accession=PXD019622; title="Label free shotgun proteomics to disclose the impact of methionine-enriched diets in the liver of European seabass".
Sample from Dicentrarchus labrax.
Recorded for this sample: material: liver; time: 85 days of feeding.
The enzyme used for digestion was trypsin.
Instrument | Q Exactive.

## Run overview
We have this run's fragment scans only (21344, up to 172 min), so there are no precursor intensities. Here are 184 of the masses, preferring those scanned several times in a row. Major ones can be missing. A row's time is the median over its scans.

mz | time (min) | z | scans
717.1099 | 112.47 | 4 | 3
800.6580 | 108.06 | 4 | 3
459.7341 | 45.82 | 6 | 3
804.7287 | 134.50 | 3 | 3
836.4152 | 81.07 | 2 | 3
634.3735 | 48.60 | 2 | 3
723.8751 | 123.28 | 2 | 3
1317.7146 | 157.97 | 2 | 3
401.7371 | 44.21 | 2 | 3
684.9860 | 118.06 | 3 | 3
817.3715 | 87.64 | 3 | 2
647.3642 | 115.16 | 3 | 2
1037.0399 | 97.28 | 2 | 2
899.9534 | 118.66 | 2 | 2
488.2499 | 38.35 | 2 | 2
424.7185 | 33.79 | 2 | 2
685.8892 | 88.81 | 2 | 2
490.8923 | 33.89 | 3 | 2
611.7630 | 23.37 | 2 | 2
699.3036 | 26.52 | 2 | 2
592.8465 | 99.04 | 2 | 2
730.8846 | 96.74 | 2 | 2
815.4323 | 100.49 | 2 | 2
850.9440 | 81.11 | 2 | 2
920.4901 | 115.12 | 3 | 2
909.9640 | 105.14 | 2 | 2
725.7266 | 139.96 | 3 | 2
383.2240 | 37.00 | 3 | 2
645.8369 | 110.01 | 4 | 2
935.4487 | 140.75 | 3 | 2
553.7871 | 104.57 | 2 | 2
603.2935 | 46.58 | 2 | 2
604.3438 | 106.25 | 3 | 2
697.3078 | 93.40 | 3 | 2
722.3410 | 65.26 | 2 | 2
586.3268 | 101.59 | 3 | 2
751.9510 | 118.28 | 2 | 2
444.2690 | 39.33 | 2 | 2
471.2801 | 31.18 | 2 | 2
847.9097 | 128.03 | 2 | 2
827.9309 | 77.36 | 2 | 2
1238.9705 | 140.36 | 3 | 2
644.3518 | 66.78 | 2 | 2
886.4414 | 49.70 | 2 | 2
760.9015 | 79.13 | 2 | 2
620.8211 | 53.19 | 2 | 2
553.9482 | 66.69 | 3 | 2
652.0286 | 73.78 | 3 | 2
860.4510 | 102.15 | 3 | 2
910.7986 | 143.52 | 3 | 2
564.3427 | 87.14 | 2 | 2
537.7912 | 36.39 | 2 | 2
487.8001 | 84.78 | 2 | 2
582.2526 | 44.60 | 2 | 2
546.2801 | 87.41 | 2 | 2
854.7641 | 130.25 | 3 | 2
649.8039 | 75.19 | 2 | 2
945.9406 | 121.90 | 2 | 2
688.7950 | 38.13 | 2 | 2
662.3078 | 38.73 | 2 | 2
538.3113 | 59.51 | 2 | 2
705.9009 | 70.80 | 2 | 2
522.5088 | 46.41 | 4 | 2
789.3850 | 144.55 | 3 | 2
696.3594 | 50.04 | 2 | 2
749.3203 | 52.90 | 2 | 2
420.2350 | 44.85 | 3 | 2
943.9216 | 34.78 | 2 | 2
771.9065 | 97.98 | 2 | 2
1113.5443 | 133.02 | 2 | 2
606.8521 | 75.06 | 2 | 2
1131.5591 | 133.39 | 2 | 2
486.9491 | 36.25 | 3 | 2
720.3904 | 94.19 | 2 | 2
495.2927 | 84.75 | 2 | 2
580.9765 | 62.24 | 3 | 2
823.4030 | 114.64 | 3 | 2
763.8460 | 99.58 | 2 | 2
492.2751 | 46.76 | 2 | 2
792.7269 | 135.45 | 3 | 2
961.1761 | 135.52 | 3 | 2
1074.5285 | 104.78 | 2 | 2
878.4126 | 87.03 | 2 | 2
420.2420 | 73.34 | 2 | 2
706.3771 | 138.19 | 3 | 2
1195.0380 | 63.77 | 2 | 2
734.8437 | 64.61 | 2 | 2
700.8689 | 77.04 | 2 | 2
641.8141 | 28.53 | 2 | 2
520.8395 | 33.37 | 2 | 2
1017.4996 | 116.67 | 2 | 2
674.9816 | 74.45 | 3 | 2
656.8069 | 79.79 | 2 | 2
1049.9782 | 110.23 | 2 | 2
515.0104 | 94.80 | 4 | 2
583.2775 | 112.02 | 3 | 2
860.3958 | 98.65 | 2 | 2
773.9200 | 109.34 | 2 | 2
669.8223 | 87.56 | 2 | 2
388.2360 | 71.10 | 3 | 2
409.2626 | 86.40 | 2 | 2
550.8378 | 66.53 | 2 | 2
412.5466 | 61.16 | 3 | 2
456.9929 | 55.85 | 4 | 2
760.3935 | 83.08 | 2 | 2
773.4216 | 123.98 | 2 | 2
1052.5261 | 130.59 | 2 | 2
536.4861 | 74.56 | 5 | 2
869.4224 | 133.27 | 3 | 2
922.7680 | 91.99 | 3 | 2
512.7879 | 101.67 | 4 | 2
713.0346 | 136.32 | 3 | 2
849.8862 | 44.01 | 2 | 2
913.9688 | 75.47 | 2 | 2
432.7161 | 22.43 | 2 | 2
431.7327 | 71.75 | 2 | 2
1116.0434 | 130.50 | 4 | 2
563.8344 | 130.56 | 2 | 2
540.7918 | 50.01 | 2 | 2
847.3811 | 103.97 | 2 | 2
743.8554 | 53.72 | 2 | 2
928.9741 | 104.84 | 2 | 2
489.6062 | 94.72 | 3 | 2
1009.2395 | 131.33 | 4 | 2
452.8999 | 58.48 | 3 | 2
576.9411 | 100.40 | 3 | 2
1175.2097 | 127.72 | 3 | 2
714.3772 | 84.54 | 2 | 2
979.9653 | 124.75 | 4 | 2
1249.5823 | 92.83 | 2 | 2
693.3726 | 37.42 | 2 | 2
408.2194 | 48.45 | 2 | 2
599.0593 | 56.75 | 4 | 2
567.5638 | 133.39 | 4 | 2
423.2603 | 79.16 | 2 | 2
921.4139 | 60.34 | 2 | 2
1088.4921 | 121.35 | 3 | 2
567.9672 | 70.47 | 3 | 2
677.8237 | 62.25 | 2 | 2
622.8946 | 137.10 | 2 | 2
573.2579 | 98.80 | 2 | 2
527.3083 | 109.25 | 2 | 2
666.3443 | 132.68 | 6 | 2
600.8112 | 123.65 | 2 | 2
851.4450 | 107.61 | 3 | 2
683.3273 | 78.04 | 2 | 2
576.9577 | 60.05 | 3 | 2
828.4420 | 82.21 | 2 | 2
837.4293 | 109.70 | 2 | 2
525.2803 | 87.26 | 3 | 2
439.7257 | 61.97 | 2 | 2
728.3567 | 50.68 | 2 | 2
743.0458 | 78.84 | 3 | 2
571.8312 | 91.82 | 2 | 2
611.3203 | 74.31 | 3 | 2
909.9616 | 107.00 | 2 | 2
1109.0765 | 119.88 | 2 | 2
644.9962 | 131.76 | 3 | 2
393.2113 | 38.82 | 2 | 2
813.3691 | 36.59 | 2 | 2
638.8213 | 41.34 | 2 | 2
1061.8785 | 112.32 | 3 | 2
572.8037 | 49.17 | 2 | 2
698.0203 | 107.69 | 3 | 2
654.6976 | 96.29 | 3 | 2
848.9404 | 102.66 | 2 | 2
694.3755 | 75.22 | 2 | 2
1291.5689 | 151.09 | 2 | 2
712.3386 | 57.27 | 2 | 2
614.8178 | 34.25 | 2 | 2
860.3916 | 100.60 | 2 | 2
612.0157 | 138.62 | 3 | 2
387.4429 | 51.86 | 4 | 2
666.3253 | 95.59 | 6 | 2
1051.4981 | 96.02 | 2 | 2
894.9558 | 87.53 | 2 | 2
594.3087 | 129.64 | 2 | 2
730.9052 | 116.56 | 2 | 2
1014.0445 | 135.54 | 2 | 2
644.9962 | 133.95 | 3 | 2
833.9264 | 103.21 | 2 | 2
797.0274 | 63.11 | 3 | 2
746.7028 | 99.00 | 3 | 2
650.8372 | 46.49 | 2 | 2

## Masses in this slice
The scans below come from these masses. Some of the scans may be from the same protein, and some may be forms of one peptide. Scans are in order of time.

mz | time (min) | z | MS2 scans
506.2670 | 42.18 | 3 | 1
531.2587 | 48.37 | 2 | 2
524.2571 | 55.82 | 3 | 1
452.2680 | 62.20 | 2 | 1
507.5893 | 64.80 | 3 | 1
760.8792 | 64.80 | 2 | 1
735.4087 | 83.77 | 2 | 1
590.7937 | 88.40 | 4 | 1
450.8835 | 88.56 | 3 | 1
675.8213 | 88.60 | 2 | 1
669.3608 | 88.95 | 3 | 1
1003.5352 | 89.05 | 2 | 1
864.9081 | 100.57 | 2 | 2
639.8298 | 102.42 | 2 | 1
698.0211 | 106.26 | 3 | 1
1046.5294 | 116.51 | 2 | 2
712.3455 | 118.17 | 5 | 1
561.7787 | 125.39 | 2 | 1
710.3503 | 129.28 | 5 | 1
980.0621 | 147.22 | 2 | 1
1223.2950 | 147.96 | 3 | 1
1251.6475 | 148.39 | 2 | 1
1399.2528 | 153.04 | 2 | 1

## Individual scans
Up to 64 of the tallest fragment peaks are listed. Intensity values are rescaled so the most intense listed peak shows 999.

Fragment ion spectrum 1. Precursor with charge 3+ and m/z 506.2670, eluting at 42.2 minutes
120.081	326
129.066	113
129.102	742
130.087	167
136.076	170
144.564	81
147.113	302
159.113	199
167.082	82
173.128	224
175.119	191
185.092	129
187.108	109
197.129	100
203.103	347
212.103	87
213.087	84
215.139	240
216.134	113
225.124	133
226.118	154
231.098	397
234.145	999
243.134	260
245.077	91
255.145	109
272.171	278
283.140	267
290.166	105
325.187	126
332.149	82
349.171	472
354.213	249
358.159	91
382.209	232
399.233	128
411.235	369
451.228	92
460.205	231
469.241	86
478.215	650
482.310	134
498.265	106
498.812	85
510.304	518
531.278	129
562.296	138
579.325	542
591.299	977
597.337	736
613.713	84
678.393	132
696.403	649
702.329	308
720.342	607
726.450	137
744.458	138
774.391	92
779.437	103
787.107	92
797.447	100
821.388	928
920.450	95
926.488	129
Interpreted peaks: 147.11 (y1 +K) | 234.15 (y2 +S) | 349.17 (y3 +D) | 478.22 (y4 +E) | 591.30 (y5 +L) | 720.34 (y6 +E) | 821.39 (y7 +T) | 920.45 (y8 +V) | 411.24 (b5) | 510.30 (b6 +V) | 597.34 (b7 +S) | 696.40 (b8 +V) | 797.45 (b9 +T) | 399.23 (b9^2) | 926.49 (b10 +E) | 129.10 (y1-H2O) | 130.09 (y1-NH3) | 216.13 (y2-H2O) | 332.15 (y3-NH3) | 460.21 (y4-H2O) | 231.10 (y4-NH3^2) | 702.33 (y6-H2O) | 579.33 (b7-H2O) | 290.17 (b7-H2O^2) | 678.39 (b8-H2O) | 779.44 (b9-H2O) | 482.31 (a6) | 129.07 (int(GA)) | 159.11 (int(VS-CO)) | 187.11 (int(VS)) | 212.10 (int(GPG)) | 215.14 (int(EL-CO)) | 225.12 (int(EL-H2O)) | 226.12 (int(PGA)) | 243.13 (int(EL)) | 245.08 (int(ED)) | 283.14 (int(GPGA)) | 325.19 (int(PGAV)) | 358.16 (int(LED))
Best hit: KGPGAVSVTELEDSK, probability 99%
From: AP-2 complex subunit alpha (A0A8P4G571)

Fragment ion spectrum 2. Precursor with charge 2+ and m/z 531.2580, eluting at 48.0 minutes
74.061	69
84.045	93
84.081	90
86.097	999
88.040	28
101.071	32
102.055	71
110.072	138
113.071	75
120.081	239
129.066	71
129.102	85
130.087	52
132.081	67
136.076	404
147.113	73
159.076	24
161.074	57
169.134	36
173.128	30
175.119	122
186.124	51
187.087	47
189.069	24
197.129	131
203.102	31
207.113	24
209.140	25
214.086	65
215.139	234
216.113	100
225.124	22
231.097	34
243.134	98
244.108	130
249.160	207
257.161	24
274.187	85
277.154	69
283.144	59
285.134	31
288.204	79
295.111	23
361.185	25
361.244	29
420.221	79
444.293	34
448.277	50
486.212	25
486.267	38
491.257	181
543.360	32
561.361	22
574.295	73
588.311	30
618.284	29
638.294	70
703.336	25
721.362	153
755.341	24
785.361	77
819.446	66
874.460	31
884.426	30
Interpreted peaks: 175.12 (y1 +R) | 420.22 (y4 +GTS) | 491.26 (y5 +A) | 638.29 (y6 +M(+15.99)) | 785.36 (y7 +F) | 277.15 (b2 +IY) | 574.30 (y6-CH4SO) | 721.36 (y7-CH4SO) | 884.43 (y8-CH4SO) | 249.16 (a2) | 101.07 (int(AG-CO)) | 129.07 (int(AG)) | 159.08 (int(GT)) | 295.11 (int(FM(+15.99))) | 74.06 (immonium T) | 86.10 (immonium L/I) | 120.08 (immonium F) | 136.08 (immonium Y)
Best hit: IYFM(+15.99)AGTSR, probability 99%
From: Endoplasmin (A0A8C4HS86)

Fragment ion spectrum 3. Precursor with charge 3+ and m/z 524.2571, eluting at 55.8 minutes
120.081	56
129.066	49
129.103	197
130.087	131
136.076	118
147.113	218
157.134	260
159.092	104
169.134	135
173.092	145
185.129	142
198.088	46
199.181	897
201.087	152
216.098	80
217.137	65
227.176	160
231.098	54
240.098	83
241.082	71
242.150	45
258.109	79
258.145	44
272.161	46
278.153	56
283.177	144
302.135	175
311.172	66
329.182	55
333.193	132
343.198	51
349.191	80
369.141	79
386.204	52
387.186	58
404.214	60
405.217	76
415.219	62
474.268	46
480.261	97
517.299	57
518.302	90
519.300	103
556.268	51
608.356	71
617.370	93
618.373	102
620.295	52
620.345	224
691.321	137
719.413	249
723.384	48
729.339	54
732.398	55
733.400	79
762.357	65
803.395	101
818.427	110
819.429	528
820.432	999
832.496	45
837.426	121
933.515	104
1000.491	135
Interpreted peaks: 147.11 (y1 +K) | 333.19 (y2 +W) | 480.26 (y3 +F) | 608.36 (y4 +K) | 723.38 (y5 +D) | 837.43 (y6 +N) | 1000.49 (y7 +Y) | 729.34 (y11^2) | 185.13 (b2 +IA) | 129.10 (y1-H2O) | 130.09 (y1-NH3) | 556.27 (y8-NH3^2) | 620.30 (y9-H2O^2) | 157.13 (a2) | 120.08 (immonium F) | 136.08 (immonium Y) | 159.09 (immonium W)
Best hit: IAEEQYNDKFWK, probability 99%
From: Endoplasmin (A0A8C4HS86)

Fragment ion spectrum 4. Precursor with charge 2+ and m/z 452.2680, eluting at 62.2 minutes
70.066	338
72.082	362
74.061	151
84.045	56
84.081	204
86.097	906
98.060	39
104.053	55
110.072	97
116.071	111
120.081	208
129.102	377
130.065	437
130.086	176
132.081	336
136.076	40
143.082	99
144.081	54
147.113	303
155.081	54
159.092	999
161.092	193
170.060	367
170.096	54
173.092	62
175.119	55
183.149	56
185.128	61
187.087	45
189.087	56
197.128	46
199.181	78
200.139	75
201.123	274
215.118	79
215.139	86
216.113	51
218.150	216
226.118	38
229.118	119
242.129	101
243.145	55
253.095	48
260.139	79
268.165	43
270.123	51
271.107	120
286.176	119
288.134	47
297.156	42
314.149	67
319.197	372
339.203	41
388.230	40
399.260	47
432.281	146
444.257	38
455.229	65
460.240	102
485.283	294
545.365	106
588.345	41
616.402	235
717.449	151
Interpreted peaks: 147.11 (y1 +K) | 218.15 (y2 +A) | 319.20 (y3 +T) | 432.28 (y4 +I) | 545.37 (y5 +L) | 616.40 (y6 +A) | 717.45 (y7 +T) | 288.13 (b2 +WT) | 129.10 (y1-H2O) | 130.09 (y1-NH3) | 200.14 (y2-H2O) | 201.12 (y2-NH3) | 270.12 (b2-H2O) | 260.14 (a2) | 155.08 (int(TA-H2O)) | 173.09 (int(TA)) | 185.13 (int(AL)) | 197.13 (int(IT-H2O)) | 215.14 (int(IT)) | 268.17 (int(TAL-H2O)) | 286.18 (int(TAL)) | 399.26 (int(TALI)) | 74.06 (immonium T) | 84.08 (immonium K-NH3) | 86.10 (immonium L/I) | 159.09 (immonium W)
Best hit: WTALITAK, probability 99%
From: Acid ceramidase (asah1b, A0A8C4IGN0)

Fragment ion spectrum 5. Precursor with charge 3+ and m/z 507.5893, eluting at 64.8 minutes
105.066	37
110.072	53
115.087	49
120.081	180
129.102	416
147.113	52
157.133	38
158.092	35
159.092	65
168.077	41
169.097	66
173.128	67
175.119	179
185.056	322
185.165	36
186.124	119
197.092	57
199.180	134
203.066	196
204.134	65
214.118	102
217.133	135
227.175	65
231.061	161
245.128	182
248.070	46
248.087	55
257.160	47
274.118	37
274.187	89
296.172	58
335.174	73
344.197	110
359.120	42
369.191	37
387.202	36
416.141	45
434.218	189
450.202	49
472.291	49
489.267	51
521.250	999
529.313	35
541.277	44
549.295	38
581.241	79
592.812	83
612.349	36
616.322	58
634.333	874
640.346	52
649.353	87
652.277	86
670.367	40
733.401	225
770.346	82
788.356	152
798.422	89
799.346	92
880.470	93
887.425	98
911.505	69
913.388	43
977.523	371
Interpreted peaks: 175.12 (y1 +R) | 274.19 (y2 +V) | 434.22 (y3 +C(+57.02)) | 521.25 (y4 +S) | 634.33 (y5 +L) | 733.40 (y6 +V) | 880.47 (y7 +F) | 977.52 (y8 +P) | 489.27 (y8^2) | 231.06 (b2 +DD) | 359.12 (b3 +Q) | 416.14 (b4 +G) | 788.36 (b7 +KPF) | 887.43 (b8 +V) | 158.09 (y1-NH3) | 257.16 (y2-NH3) | 616.32 (y5-H2O) | 770.35 (b7-H2O) | 203.07 (a2) | 186.12 (int(GK)) | 217.13 (int(PF-CO)) | 245.13 (int(PF)) | 248.07 (int(SC(+57.02))) | 344.20 (int(PFV)) | 472.29 (int(KPFV)) | 120.08 (immonium F)
Best hit: DDQGKPFVLSC(+57.02)VR, probability 99%
From: Aspartate aminotransferase (LOC127351628, A0A8C4EX55)

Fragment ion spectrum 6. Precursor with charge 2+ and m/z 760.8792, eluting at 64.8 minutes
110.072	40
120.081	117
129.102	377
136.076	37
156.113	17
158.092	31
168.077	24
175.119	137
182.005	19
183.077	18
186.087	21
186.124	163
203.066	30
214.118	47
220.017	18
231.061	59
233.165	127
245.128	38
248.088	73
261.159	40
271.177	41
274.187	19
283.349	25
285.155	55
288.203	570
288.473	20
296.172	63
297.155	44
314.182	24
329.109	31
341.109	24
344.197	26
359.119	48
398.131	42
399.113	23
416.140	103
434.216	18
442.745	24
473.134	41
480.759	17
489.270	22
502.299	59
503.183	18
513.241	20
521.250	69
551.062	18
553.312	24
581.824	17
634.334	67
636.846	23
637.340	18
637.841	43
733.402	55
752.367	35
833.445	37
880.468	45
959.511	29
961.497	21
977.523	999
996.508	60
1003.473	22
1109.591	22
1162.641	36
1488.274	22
Same neutral mass as scan 5, in a different charge state and at about the same time. Recurring here: scan 5's y2, y3, y4, y5, y6, y7, y8 and y8^2.
Interpreted peaks: 175.12 (y1 +R) | 274.19 (y2 +V) | 434.22 (y3 +C(+57.02)) | 521.25 (y4 +S) | 634.33 (y5 +L) | 733.40 (y6 +V) | 880.47 (y7 +F) | 977.52 (y8 +P) | 489.27 (y8^2) | 553.31 (y9^2 +K) | 1162.64 (y10 +G) | 581.82 (y10^2) | 231.06 (b2 +DD) | 359.12 (b3 +Q) | 416.14 (b4 +G) | 158.09 (y1-NH3) | 959.51 (y8-H2O) | 636.85 (y11-H2O^2) | 637.34 (y11-NH3^2) | 341.11 (b3-H2O) | 398.13 (b4-H2O) | 399.11 (b4-NH3) | 203.07 (a2) | 752.37 (p-NH3^2) | 186.09 (int(QG)) | 186.12 (int(GK)) | 245.13 (int(PF)) | 314.18 (int(QGK)) | 344.20 (int(PFV)) | 120.08 (immonium F)
Best hit: DDQGKPFVLSC(+57.02)VR, probability 99%
From: Aspartate aminotransferase (LOC127351628, A0A8C4EX55)

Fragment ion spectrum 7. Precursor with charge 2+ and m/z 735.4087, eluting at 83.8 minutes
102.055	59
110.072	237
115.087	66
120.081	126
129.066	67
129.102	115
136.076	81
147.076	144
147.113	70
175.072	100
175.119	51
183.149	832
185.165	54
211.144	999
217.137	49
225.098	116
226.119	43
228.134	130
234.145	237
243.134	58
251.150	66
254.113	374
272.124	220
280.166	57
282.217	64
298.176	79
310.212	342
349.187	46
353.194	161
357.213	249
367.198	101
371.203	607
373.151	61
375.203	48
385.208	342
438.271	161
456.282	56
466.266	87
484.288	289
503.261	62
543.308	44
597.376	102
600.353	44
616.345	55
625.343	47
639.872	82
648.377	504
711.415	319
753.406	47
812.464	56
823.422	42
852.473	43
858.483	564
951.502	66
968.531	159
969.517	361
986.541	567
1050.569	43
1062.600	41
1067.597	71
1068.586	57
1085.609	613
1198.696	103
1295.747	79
Interpreted peaks: 147.11 (y1 +K) | 234.15 (y2 +S) | 371.20 (y3 +H) | 484.29 (y4 +L) | 597.38 (y5 +L) | 711.42 (y6 +N) | 858.48 (y7 +F) | 1085.61 (y9 +VQ) | 543.31 (y9^2) | 1198.70 (y10 +L) | 1295.75 (y11 +P) | 648.38 (y11^2) | 175.07 (b2 +SS) | 272.12 (b3 +P) | 385.21 (b4 +L) | 129.10 (y1-H2O) | 353.19 (y3-H2O) | 1067.60 (y9-H2O) | 1068.59 (y9-NH3) | 254.11 (b3-H2O) | 367.20 (b4-H2O) | 466.27 (b5-H2O) | 147.08 (a2) | 357.21 (a4) | 183.15 (int(PL-CO)) | 211.14 (int(PL)) | 225.10 (int(HS)) | 228.13 (int(VQ)) | 251.15 (int(LH)) | 280.17 (int(SPL-H2O)) | 298.18 (int(SPL)) | 310.21 (int(PLV)) | 375.20 (int(VQF)) | 438.27 (int(PLVQ)) | 503.26 (int(QFNL)) | 110.07 (immonium H) | 120.08 (immonium F)
Best hit: SSPLVQFNLLHSK, probability 99%
From: AP-2 complex subunit alpha (A0A8P4G571)

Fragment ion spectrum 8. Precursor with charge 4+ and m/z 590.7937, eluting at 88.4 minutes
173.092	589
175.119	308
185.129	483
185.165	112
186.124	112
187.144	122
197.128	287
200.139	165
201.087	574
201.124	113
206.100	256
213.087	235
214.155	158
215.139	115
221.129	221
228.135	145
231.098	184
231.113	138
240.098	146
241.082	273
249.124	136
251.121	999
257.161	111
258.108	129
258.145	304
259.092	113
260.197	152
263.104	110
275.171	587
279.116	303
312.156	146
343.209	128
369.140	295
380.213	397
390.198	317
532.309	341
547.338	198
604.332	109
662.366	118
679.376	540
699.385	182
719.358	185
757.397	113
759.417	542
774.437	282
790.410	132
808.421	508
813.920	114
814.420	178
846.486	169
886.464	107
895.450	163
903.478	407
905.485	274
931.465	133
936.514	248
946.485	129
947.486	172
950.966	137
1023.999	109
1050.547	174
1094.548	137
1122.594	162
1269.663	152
Relative to scan 3, this peptide measures about 789.40 Da heavier. Shared peaks include scan 3's b2. Shifted by that mass: that scan's y1 to 936.51 (y8 here), y2 to 1122.59 (y9 here), y3 to 1269.66 (y10 here).
Interpreted peaks: 260.20 (y2 +IK) | 532.31 (y5 +GTN) | 679.38 (y6 +F) | 808.42 (y7 +E) | 936.51 (y8 +K) | 1122.59 (y9 +W) | 1269.66 (y10 +F) | 699.39 (y11^2 +K) | 813.92 (y13^2 +ND) | 895.45 (y14^2 +Y) | 1024.00 (y16^2 +EQ) | 185.13 (b2 +IA) | 258.15 (y5-NH3^2) | 790.41 (y7-H2O) | 950.97 (y15-NH3^2) | 814.42 (y13^2 isotope)
Best hit: IAEEQYNDKFWKEFGTNIK, probability 99%
From: Endoplasmin (A0A8C4HS86)

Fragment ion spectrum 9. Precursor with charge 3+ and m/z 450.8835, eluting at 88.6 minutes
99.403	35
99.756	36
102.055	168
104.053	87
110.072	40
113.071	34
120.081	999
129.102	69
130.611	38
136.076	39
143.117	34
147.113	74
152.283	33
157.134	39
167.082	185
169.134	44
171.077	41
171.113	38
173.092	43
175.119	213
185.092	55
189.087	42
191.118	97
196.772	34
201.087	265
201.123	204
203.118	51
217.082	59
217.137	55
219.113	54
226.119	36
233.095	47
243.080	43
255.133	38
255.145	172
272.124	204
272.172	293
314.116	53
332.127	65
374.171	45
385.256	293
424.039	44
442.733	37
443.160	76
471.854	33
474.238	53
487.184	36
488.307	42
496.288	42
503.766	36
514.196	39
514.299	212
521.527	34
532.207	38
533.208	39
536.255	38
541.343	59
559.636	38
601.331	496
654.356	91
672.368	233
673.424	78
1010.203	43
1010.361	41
Interpreted peaks: 175.12 (y1 +R) | 272.17 (y2 +P) | 385.26 (y3 +I) | 514.30 (y4 +E) | 601.33 (y5 +S) | 672.37 (y6 +A) | 332.13 (b3 +EMA) | 532.21 (b5 +EA) | 255.15 (y2-NH3) | 496.29 (y4-H2O) | 654.36 (y6-H2O) | 243.08 (b2-H2O) | 314.12 (b3-H2O) | 443.16 (b4-H2O) | 514.20 (b5-H2O) | 102.06 (a1) | 233.10 (a2) | 173.09 (int(AE-CO)) | 189.09 (int(SE-CO)) | 191.12 (int(AF-CO)) | 201.09 (int(AE)) | 217.08 (int(SE)) | 219.11 (int(AF)) | 272.12 (int(AEA)) | 104.05 (immonium M) | 120.08 (immonium F)
Best hit: EMAEAFASEIPR, probability 99%
From: AP-2 complex subunit alpha (A0A8P4G571)

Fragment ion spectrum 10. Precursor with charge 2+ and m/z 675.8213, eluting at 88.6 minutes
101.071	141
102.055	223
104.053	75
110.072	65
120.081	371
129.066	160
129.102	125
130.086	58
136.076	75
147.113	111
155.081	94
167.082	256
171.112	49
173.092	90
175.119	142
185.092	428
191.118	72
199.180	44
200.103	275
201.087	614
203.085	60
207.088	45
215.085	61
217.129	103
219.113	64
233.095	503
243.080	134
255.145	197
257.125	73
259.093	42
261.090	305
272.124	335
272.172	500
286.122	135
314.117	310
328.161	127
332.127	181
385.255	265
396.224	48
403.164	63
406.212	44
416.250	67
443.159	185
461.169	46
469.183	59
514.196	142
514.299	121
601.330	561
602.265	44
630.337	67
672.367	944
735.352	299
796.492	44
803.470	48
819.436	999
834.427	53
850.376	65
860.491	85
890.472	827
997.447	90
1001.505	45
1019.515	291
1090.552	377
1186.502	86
The same neutral mass as scan 9, in a different charge state and at about the same time. Recurring here: scan 9's b3, y1, y2, y3, y4, y5 and y6.
Interpreted peaks: 175.12 (y1 +R) | 272.17 (y2 +P) | 385.26 (y3 +I) | 514.30 (y4 +E) | 601.33 (y5 +S) | 672.37 (y6 +A) | 819.44 (y7 +F) | 890.47 (y8 +A) | 1019.52 (y9 +E) | 1090.55 (y10 +A) | 261.09 (b2 +EM) | 332.13 (b3 +A) | 461.17 (b4 +E) | 255.15 (y2-NH3) | 1001.51 (y9-H2O) | 243.08 (b2-H2O) | 314.12 (b3-H2O) | 443.16 (b4-H2O) | 514.20 (b5-H2O) | 102.06 (a1) | 233.10 (a2) | 173.09 (int(AE-CO)) | 191.12 (int(AF-CO)) | 201.09 (int(AE)) | 203.09 (int(MA)) | 219.11 (int(AF)) | 272.12 (int(AEA)) | 403.16 (int(MAEA)) | 104.05 (immonium M) | 120.08 (immonium F)
Best hit: EMAEAFASEIPR, probability 99%
From: AP-2 complex subunit alpha (A0A8P4G571)

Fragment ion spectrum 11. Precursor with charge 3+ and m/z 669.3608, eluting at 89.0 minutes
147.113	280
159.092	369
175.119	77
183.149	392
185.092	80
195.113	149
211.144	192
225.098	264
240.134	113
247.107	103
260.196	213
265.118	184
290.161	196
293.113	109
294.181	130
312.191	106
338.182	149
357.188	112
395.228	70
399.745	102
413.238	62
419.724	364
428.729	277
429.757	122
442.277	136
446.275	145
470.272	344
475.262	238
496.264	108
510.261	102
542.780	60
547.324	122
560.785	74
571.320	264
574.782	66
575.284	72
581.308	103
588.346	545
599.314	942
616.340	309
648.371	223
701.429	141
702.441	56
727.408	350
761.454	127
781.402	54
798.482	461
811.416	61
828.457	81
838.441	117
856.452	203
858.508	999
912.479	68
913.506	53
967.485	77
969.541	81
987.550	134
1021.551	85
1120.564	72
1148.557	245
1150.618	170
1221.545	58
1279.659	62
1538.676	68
Interpreted peaks: 147.11 (y1 +K) | 260.20 (y2 +L) | 446.28 (y3 +W) | 547.32 (y4 +T) | 648.37 (y5 +T) | 761.45 (y6 +L) | 858.51 (y7 +P) | 429.76 (y7^2) | 987.55 (y8 +E) | 1150.62 (y9 +Y) | 1279.66 (y10 +E) | 357.19 (b3 +REA) | 470.27 (b4 +L) | 599.31 (b5 +E) | 727.41 (b6 +K) | 856.45 (b7 +E) | 428.73 (b7^2) | 510.26 (b8^2 +Y) | 1148.56 (b9 +E) | 574.78 (b9^2) | 969.54 (y8-H2O) | 581.31 (b5-H2O) | 838.44 (b7-H2O) | 419.72 (b7-H2O^2) | 442.28 (a4) | 571.32 (a5) | 828.46 (a7) | 1120.56 (a9) | 183.15 (int(PL-CO)) | 211.14 (int(PL)) | 265.12 (int(EY-CO)) | 293.11 (int(EY)) | 294.18 (int(PLT-H2O)) | 312.19 (int(PLT)) | 413.24 (int(PLTT)) | 159.09 (immonium W) | 575.28 (b9^2 isotope)
Best hit: REALEKEYEPLTTWLK, probability 99%
From: Endoplasmin (A0A8C4HS86)

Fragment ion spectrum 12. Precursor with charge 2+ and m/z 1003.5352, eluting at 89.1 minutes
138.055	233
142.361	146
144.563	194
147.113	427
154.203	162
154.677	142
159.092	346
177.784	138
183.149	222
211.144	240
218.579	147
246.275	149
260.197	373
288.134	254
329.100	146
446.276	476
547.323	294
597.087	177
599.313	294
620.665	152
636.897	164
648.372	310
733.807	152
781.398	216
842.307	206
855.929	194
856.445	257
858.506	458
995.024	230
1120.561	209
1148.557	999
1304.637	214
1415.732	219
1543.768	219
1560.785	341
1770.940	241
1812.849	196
Same neutral mass as scan 11, at another charge and at about the same time. Recurring here: scan 11's b7, b9, y1, y2, y3, y4, y5 and y7.
Interpreted peaks: 147.11 (y1 +K) | 260.20 (y2 +L) | 446.28 (y3 +W) | 547.32 (y4 +T) | 648.37 (y5 +T) | 858.51 (y7 +PL) | 599.31 (b5) | 856.45 (b7 +KE) | 1148.56 (b9 +YE) | 1560.79 (b13) | 1543.77 (b13-NH3) | 1120.56 (a9) | 995.02 (p-NH3^2) | 183.15 (int(PL-CO)) | 211.14 (int(PL)) | 288.13 (int(TW)) | 159.09 (immonium W)
Best hit: REALEKEYEPLTTWLK, probability 99%
From: Endoplasmin (A0A8C4HS86)

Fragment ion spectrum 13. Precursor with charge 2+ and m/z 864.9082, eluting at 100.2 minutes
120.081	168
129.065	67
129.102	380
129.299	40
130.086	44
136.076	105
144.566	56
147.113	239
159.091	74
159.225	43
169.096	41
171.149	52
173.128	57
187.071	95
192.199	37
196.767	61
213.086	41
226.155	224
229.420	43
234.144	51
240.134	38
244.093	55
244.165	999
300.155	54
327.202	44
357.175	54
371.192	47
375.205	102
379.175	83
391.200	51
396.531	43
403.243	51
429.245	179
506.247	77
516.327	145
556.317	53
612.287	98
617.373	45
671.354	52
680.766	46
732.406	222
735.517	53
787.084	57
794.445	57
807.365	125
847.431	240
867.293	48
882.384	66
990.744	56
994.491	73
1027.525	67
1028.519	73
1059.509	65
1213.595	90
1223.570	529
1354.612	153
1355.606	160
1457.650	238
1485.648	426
Interpreted peaks: 147.11 (y1 +K) | 244.17 (y2 +P) | 375.21 (y3 +M) | 506.25 (y4 +M) | 882.38 (y7 +FND) | 403.24 (b3 +RVF) | 516.33 (b4 +I) | 617.37 (b5 +T) | 732.41 (b6 +D) | 847.43 (b7 +D) | 994.49 (b8 +F) | 1223.57 (b10 +ND) | 612.29 (b10^2) | 1354.61 (b11 +M) | 1485.65 (b12 +M) | 129.10 (y1-H2O) | 130.09 (y1-NH3) | 226.16 (y2-H2O) | 1457.65 (a12) | 120.08 (immonium F) | 1355.61 (b11 isotope)
Best hit: RVFITDDFNDMMPK, probability 99%
From: Endoplasmin (A0A8C4HS86)

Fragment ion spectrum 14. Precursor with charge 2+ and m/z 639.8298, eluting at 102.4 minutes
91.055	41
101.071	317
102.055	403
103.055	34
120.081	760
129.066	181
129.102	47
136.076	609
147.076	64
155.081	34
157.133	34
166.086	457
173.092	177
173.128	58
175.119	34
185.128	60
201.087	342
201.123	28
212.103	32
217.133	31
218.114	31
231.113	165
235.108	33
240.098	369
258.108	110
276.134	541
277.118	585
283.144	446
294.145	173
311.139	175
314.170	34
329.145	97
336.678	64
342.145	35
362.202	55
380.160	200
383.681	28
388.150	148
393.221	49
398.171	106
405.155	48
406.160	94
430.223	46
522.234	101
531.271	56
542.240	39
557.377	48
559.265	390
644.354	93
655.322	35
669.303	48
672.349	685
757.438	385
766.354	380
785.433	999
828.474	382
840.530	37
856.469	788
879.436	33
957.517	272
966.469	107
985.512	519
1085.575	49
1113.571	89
Interpreted peaks: 166.09 (y1 +F) | 294.15 (y2 +Q) | 430.22 (b3 +RLC(+57.02)) | 559.27 (b4 +E) | 672.35 (b5 +L) | 336.68 (b5^2) | 785.43 (b6 +L) | 393.22 (b6^2) | 856.47 (b7 +A) | 985.51 (b8 +E) | 1113.57 (b9 +Q) | 276.13 (y2-H2O) | 277.12 (y2-NH3) | 406.16 (y3-NH3) | 542.24 (b4-NH3) | 655.32 (b5-NH3) | 531.27 (a4) | 644.35 (a5) | 757.44 (a6) | 828.47 (a7) | 957.52 (a8) | 1085.58 (a9) | 157.13 (int(LA-CO)) | 173.09 (int(AE-CO)) | 185.13 (int(LA)) | 201.09 (int(AE)) | 240.10 (int(EQ-H2O)) | 258.11 (int(EQ)) | 314.17 (int(LAE)) | 329.15 (int(AEQ)) | 101.07 (immonium Q) | 102.06 (immonium E) | 120.08 (immonium F)
Best hit: RLC(+57.02)ELLAEQF, probability 99%
From: AP-2 complex subunit alpha (A0A8P4G571)
Further peaks fit a co-eluting peptide: YFSLPFC(+57.02)AGSK/2 at m/z 638.81, with 311.14 (b2) | 362.20 (y4) | 398.17 (b3) | 522.23 (y5) | 669.30 (y6) | 766.35 (y7) | 879.44 (y8) | 966.47 (y9)

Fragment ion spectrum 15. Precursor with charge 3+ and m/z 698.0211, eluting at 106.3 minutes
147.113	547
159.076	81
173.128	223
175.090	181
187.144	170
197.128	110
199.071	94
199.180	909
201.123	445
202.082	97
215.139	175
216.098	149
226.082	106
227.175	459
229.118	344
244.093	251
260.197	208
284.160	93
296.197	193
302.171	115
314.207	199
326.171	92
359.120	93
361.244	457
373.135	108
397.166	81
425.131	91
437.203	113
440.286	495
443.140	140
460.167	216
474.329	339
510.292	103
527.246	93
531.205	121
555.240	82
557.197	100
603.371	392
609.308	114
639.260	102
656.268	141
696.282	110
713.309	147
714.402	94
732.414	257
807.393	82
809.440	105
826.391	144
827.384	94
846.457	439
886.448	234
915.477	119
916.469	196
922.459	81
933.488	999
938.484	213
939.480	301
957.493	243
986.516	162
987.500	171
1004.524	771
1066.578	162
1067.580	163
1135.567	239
Interpreted peaks: 147.11 (y1 +K) | 260.20 (y2 +I) | 361.24 (y3 +T) | 474.33 (y4 +L) | 603.37 (y5 +E) | 732.41 (y6 +E) | 846.46 (y7 +N) | 933.49 (y8 +S) | 1004.52 (y9 +A) | 1135.57 (y10 +M) | 227.18 (b2 +LL) | 314.21 (b3 +S) | 886.45 (b8) | 957.49 (b9 +A) | 714.40 (y6-H2O) | 915.48 (y8-H2O) | 916.47 (y8-NH3) | 986.52 (y9-H2O) | 987.50 (y9-NH3) | 296.20 (b3-H2O) | 939.48 (b9-H2O) | 199.18 (a2) | 159.08 (int(AS)) | 173.13 (int(LS-CO)) | 187.14 (int(LT-CO)) | 197.13 (int(LT-H2O)) | 201.12 (int(LS)) | 202.08 (int(SN)) | 215.14 (int(LT)) | 216.10 (int(TN)) | 226.08 (int(NE-H2O)) | 244.09 (int(NE)) | 284.16 (int(SLT-H2O)) | 302.17 (int(SLT)) | 359.12 (int(NED)) | 373.14 (int(NEE)) | 460.17 (int(TNED))
Best hit: LLSLTNEDAMASNEELTIK, probability 99%
From: Endoplasmin (A0A8C4HS86)

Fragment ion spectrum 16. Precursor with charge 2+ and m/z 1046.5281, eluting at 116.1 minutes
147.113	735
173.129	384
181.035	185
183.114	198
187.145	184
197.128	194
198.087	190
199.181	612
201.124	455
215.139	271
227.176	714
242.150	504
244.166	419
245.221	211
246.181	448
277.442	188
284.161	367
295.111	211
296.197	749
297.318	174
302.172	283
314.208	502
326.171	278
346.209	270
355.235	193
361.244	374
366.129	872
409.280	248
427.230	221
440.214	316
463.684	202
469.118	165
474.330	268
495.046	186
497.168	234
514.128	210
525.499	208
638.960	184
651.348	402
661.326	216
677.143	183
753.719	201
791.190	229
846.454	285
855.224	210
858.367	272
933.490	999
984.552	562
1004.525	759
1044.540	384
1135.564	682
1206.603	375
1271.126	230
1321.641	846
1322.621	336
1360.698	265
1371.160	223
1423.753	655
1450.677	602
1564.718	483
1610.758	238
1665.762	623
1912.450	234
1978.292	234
The same neutral mass as scan 15, at another charge, but 10 min later. The peaks in common include scan 15's b3, y1, y3, y4, y7, y8, y9 and y10.
Interpreted peaks: 147.11 (y1 +K) | 361.24 (y3 +TI) | 474.33 (y4 +L) | 846.45 (y7 +NEE) | 933.49 (y8 +S) | 1004.53 (y9 +A) | 1135.56 (y10 +M) | 1206.60 (y11 +A) | 1321.64 (y12 +D) | 661.33 (y12^2) | 1450.68 (y13 +E) | 1564.72 (y14 +N) | 1665.76 (y15 +T) | 227.18 (b2 +LL) | 314.21 (b3 +S) | 296.20 (b3-H2O) | 409.28 (b4-H2O) | 199.18 (a2) | 173.13 (int(LS-CO)) | 183.11 (int(LS-H2O)) | 187.15 (int(LT-CO)) | 197.13 (int(LT-H2O)) | 201.12 (int(LS)) | 215.14 (int(LT)) | 284.16 (int(SLT-H2O)) | 302.17 (int(SLT))
Best hit: LLSLTNEDAMASNEELTIK, probability 99%
From: Endoplasmin (A0A8C4HS86)

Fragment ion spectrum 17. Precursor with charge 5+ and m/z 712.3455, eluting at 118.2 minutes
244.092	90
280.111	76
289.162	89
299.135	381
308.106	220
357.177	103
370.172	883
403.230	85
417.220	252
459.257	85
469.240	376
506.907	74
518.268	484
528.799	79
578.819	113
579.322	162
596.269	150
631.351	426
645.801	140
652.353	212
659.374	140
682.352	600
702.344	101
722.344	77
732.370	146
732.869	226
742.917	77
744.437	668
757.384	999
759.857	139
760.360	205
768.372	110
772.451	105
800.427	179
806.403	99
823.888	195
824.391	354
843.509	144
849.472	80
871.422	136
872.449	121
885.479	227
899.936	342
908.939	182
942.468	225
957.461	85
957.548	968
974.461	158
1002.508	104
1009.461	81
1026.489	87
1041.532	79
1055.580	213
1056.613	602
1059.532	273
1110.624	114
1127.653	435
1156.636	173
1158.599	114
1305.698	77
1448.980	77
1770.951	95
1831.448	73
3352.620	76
Interpreted peaks: 403.23 (y3 +VER) | 757.38 (y6 +PEQ) | 885.48 (y7 +K) | 1055.58 (y9 +GL) | 1156.64 (y10 +T) | 578.82 (y10^2) | 652.35 (y11^2 +F) | 732.37 (y12^2 +C(+57.02)) | 871.42 (y14^2 +MF) | 899.94 (y15^2 +G) | 596.27 (b10^2) | 645.80 (b11^2 +V) | 702.34 (b12^2 +I) | 759.86 (b13^2 +D) | 506.91 (b13^3) | 823.89 (b14^2 +Q) | 908.94 (b16^2 +IG) | 974.46 (b17^2 +M) | 357.18 (int(IDQ)) | 579.32 (y10^2 isotope) | 732.87 (y12^2 isotope) | 760.36 (b13^2 isotope) | 824.39 (b14^2 isotope)
Best hit: KEGSSHNWQHVIDQIGMFC(+57.02)FTGLKPEQVER, probability 99%
From: Aspartate aminotransferase (LOC127351628, A0A8C4EX55)

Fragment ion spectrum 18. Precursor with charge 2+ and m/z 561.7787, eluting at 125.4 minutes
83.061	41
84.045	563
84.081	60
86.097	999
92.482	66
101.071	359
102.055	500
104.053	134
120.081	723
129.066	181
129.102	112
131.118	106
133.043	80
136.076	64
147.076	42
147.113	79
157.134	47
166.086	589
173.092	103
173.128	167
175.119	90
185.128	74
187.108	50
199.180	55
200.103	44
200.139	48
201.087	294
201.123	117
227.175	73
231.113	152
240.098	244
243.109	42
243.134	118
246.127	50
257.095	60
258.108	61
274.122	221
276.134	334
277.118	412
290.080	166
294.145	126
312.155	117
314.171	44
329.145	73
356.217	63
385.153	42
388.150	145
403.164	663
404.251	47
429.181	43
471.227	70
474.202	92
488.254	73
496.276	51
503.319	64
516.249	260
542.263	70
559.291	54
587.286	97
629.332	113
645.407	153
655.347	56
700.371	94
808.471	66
Against scan 14, this peptide measures about 156.10 Da lighter. Recurring here: scan 14's y1 and y2. Moved by the same mass: that scan's b3 to 274.12 (b2 here), b4 to 403.16 (b3 here), b5 to 516.25 (b4 here), b6 to 629.33 (b5 here), b7 to 700.37 (b6 here).
Interpreted peaks: 166.09 (y1 +F) | 294.15 (y2 +Q) | 274.12 (b2 +LC(+57.02)) | 403.16 (b3 +E) | 516.25 (b4 +L) | 629.33 (b5 +L) | 700.37 (b6 +A) | 276.13 (y2-H2O) | 277.12 (y2-NH3) | 385.15 (b3-H2O) | 246.13 (a2) | 488.25 (a4) | 157.13 (int(LA-CO)) | 173.09 (int(AE-CO)) | 185.13 (int(LA)) | 199.18 (int(LL-CO)) | 201.09 (int(AE)) | 227.18 (int(LL)) | 240.10 (int(EQ-H2O)) | 243.13 (int(EL)) | 258.11 (int(EQ)) | 290.08 (int(C(+57.02)E)) | 314.17 (int(LAE)) | 329.15 (int(AEQ)) | 356.22 (int(ELL)) | 84.05 (immonium E-H2O) | 86.10 (immonium L/I) | 101.07 (immonium Q) | 102.06 (immonium E) | 120.08 (immonium F) | 133.04 (immonium C(cam))
Best hit: LC(+57.02)ELLAEQF, probability 99%
From: AP-2 complex subunit alpha (A0A8P4G571)

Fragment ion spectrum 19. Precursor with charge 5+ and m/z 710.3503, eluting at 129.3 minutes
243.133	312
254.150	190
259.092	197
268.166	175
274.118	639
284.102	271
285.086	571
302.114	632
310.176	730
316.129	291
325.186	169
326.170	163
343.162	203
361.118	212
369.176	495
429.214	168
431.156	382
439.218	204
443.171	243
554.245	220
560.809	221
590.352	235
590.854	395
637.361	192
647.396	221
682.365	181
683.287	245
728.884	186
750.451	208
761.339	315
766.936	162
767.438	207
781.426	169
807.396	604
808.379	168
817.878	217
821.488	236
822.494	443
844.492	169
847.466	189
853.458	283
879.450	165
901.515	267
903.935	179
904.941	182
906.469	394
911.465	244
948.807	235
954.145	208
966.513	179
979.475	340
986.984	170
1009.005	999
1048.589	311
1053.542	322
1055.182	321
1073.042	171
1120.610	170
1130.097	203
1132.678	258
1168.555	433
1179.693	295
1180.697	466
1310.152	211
Interpreted peaks: 310.18 (y2 +YK) | 439.22 (y3 +E) | 554.25 (y4 +D) | 683.29 (y5 +E) | 903.94 (y14^2) | 1009.01 (y16^2 +PI) | 1073.04 (y17^2 +K) | 954.15 (y23^3) | 1310.15 (b21-H2O^2) | 343.16 (int(NDI)) | 361.12 (int(MND)) | 429.21 (int(WEL)) | 431.16 (int(DWE))
Best hit: TVWDWELMNDIKPIWQRPAKEVEEDEYK, probability 90%
From: Endoplasmin (A0A8C4HS86)

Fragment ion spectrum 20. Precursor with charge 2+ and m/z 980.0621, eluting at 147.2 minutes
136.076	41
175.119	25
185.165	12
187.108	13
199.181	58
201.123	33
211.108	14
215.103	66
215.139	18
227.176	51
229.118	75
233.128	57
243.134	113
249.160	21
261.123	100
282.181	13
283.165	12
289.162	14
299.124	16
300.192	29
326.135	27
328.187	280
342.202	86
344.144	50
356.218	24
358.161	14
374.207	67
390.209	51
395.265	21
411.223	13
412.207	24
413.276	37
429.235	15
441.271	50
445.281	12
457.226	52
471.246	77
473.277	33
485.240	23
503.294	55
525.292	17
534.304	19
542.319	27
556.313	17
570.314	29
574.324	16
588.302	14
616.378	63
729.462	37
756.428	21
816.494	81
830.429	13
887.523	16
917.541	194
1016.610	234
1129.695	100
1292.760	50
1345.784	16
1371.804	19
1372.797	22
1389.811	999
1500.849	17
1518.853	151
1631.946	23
Interpreted peaks: 175.12 (y1 +R) | 289.16 (y2 +N) | 390.21 (y3 +T) | 503.29 (y4 +I) | 616.38 (y5 +I) | 729.46 (y6 +I) | 816.49 (y7 +S) | 917.54 (y8 +T) | 1016.61 (y9 +V) | 1129.70 (y10 +I) | 1292.76 (y11 +Y) | 1389.81 (y12 +P) | 1518.85 (y13 +E) | 1631.95 (y14 +L) | 215.10 (b2 +VD) | 328.19 (b3 +L) | 441.27 (b4 +L) | 570.31 (b5 +E) | 830.43 (b7 +PY) | 1371.80 (y12-H2O) | 1500.85 (y13-H2O) | 187.11 (a2) | 300.19 (a3) | 413.28 (a4) | 542.32 (a5) | 199.18 (int(LL-CO)) | 201.12 (int(VT)) | 215.14 (int(IT)) | 227.18 (int(LL)) | 229.12 (int(DL)) | 233.13 (int(PY-CO)) | 243.13 (int(LE)) | 261.12 (int(PY)) | 342.20 (int(DLL)) | 356.22 (int(LLE)) | 374.21 (int(PYI)) | 471.25 (int(DLLE)) | 473.28 (int(PYIV)) | 574.32 (int(PYIVT)) | 136.08 (immonium Y) | 1372.80 (y12-H2O isotope)
Best hit: VDLLEPYIVTSIIITNR, probability 99%
From: Fucose binding lectin (B5AXH0)

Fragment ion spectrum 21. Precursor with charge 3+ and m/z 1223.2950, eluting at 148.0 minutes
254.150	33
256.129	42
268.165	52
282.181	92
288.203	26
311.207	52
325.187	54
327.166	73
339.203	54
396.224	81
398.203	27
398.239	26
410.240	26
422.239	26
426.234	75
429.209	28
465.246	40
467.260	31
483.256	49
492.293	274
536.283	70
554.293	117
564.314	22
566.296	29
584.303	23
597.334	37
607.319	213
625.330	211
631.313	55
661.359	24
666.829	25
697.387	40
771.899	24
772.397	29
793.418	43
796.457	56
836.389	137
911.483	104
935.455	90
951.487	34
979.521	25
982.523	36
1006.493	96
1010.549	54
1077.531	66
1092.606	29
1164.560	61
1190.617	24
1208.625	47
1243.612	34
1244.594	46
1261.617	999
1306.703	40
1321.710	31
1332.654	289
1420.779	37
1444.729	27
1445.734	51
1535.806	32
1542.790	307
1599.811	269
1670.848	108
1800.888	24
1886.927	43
Interpreted peaks: 288.20 (y2 +LR) | 492.29 (y4 +GF) | 607.32 (y5 +D) | 836.39 (y7 +ND) | 935.46 (y8 +V) | 1006.49 (y9 +A) | 1077.53 (y10 +A) | 1164.56 (y11 +S) | 1261.62 (y12 +P) | 631.31 (y12^2) | 1332.65 (y13 +A) | 666.83 (y13^2) | 1445.73 (y14 +I) | 1542.79 (y15 +P) | 771.90 (y15^2) | 1599.81 (y16 +G) | 1670.85 (y17 +A) | 1886.93 (y19 +SE) | 327.17 (b4) | 426.23 (b5 +V) | 483.26 (b6 +G) | 554.29 (b7 +A) | 625.33 (b8 +A) | 793.42 (b10 +PA) | 951.49 (b12 +SA) | 1208.63 (b15 +GSL) | 1321.71 (b16 +L) | 1420.78 (b17 +V) | 1535.81 (b18 +D) | 1243.61 (y12-H2O) | 1244.59 (y12-NH3) | 465.25 (b6-H2O) | 536.28 (b7-H2O) | 1190.62 (b15-H2O) | 398.24 (a5) | 597.33 (a8) | 254.15 (int(PVG)) | 256.13 (int(PAS)) | 268.17 (int(APV)) | 282.18 (int(PIA)) | 325.19 (int(APVG)) | 339.20 (int(AAPV)) | 396.22 (int(PVGAA)) | 772.40 (y15^2 isotope)
Best hit: SAAPVGAAPASAGSLLVDVFSEAGPIAPSAAVNDDGFLR, probability 98%
From: AP-2 complex subunit alpha (A0A8P4G571)

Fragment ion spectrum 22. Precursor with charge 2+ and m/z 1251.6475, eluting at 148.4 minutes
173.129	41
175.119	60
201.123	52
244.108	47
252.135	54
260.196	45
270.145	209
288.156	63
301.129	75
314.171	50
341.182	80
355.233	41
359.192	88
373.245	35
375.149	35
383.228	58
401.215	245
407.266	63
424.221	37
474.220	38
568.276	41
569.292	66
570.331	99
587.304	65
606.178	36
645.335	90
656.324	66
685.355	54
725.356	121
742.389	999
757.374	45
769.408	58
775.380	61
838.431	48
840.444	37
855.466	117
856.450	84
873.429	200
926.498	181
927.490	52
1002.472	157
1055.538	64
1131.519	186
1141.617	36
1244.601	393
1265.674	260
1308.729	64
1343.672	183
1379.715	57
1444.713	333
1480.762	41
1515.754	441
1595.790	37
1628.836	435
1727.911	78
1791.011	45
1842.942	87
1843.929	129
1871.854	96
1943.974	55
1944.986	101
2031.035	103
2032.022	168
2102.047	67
Interpreted peaks: 175.12 (y1 +R) | 401.22 (y3 +PE) | 645.34 (y5 +PF) | 742.39 (y6 +P) | 873.43 (y7 +M) | 1002.47 (y8 +E) | 1131.52 (y9 +E) | 1244.60 (y10 +L) | 1343.67 (y11 +V) | 1444.71 (y12 +T) | 1515.75 (y13 +A) | 1628.84 (y14 +L) | 1727.91 (y15 +V) | 1842.94 (y16 +D) | 1943.97 (y17 +T) | 201.12 (b2 +LS) | 288.16 (b3 +S) | 775.38 (b8) | 725.36 (y6-NH3) | 270.15 (b3-H2O) | 383.23 (b4-H2O) | 757.37 (b8-H2O) | 856.45 (b9-H2O) | 1141.62 (b12-H2O) | 173.13 (a2) | 359.19 (int(SSIA)) | 375.15 (int(ASTD)) | 568.28 (int(PPFPE)) | 1944.99 (y17 isotope)
Best hit: LSSIASTDVLATVLEEMPPFPER, probability 99%
From: AP-2 complex subunit alpha (A0A8P4G571)

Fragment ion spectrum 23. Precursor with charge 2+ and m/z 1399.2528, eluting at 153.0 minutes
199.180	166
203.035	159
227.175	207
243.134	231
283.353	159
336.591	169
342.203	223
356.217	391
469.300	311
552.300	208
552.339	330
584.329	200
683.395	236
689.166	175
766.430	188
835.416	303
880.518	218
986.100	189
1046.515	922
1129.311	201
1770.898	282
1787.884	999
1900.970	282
Interpreted peaks: 835.42 (y7) | 1046.52 (y9 +PN) | 1787.88 (y16) | 1900.97 (y17 +L) | 227.18 (b2 +LI) | 356.22 (b3 +E) | 469.30 (b4 +L) | 683.40 (b6 +VD) | 199.18 (a2) | 243.13 (int(IE)) | 342.20 (int(ELV))
Best hit: LIELVDITLPLMADTLPNPFSDEIK, probability 90%
From: Acid ceramidase (asah1b, A0A8C4IGN0)

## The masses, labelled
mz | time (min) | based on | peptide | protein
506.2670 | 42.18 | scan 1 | KGPGAVSVTELEDSK | AP-2 complex subunit alpha (A0A8P4G571)
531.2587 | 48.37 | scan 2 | IYFM(+15.99)AGTSR | Endoplasmin (A0A8C4HS86)
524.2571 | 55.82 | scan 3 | IAEEQYNDKFWK | Endoplasmin (A0A8C4HS86)
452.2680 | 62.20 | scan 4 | WTALITAK | asah1b
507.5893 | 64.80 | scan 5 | DDQGKPFVLSC(+57.02)VR | Aspartate aminotransferase (A0A8C4EX55)
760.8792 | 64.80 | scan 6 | DDQGKPFVLSC(+57.02)VR | Aspartate aminotransferase (A0A8C4EX55)
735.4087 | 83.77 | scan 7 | SSPLVQFNLLHSK | AP-2 complex subunit alpha (A0A8P4G571)
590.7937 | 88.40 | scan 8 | IAEEQYNDKFWKEFGTNIK | Endoplasmin (A0A8C4HS86)
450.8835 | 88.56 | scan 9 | EMAEAFASEIPR | AP-2 complex subunit alpha (A0A8P4G571)
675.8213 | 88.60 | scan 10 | EMAEAFASEIPR | AP-2 complex subunit alpha (A0A8P4G571)
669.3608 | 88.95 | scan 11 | REALEKEYEPLTTWLK | Endoplasmin (A0A8C4HS86)
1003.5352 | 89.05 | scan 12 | REALEKEYEPLTTWLK | Endoplasmin (A0A8C4HS86)
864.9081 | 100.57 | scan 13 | RVFITDDFNDMMPK | Endoplasmin (A0A8C4HS86)
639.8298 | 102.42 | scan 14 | RLC(+57.02)ELLAEQF | AP-2 complex subunit alpha (A0A8P4G571)
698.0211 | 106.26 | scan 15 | LLSLTNEDAMASNEELTIK | Endoplasmin (A0A8C4HS86)
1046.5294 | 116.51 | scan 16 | LLSLTNEDAMASNEELTIK | Endoplasmin (A0A8C4HS86)
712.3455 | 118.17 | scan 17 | KEGSSHNWQHVIDQIGMFC(+57.02)FTGLKPEQVER | Aspartate aminotransferase (A0A8C4EX55)
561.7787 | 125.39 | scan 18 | LC(+57.02)ELLAEQF | AP-2 complex subunit alpha (A0A8P4G571)
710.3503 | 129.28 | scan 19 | TVWDWELMNDIKPIWQRPAKEVEEDEYK | Endoplasmin (A0A8C4HS86)
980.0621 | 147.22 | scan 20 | VDLLEPYIVTSIIITNR | Fucose binding lectin (B5AXH0)
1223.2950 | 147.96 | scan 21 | SAAPVGAAPASAGSLLVDVFSEAGPIAPSAAVNDDGFLR | AP-2 complex subunit alpha (A0A8P4G571)
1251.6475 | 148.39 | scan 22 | LSSIASTDVLATVLEEMPPFPER | AP-2 complex subunit alpha (A0A8P4G571)
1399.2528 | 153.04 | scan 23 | LIELVDITLPLMADTLPNPFSDEIK | asah1b

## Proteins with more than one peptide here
- Scans 1, 7, 9, 10, 14, 18, 21 and 22: 7 peptides of AP-2 complex subunit alpha (A0A8P4G571). These scans cover residues 142-153, 517-529, 586-608, 620-634, 672-710 and 935-944 of its 944 residues.
- Scans 2, 3, 8, 11, 12, 13, 15, 16 and 19: 7 peptides of Endoplasmin (A0A8C4HS86). These scans cover residues 117-135, 332-359, 418-431, 478-496, 541-549 and 611-626 of its 801 residues.
- Scans 4 and 23: 2 peptides of Acid ceramidase (asah1b, A0A8C4IGN0). These scans cover residues 59-66 and 90-114 of its 392 residues.
- Scans 5, 6 and 17: 2 peptides of Aspartate aminotransferase (LOC127351628, A0A8C4EX55). These scans cover residues 68-80 and 363-392 of its 429 residues.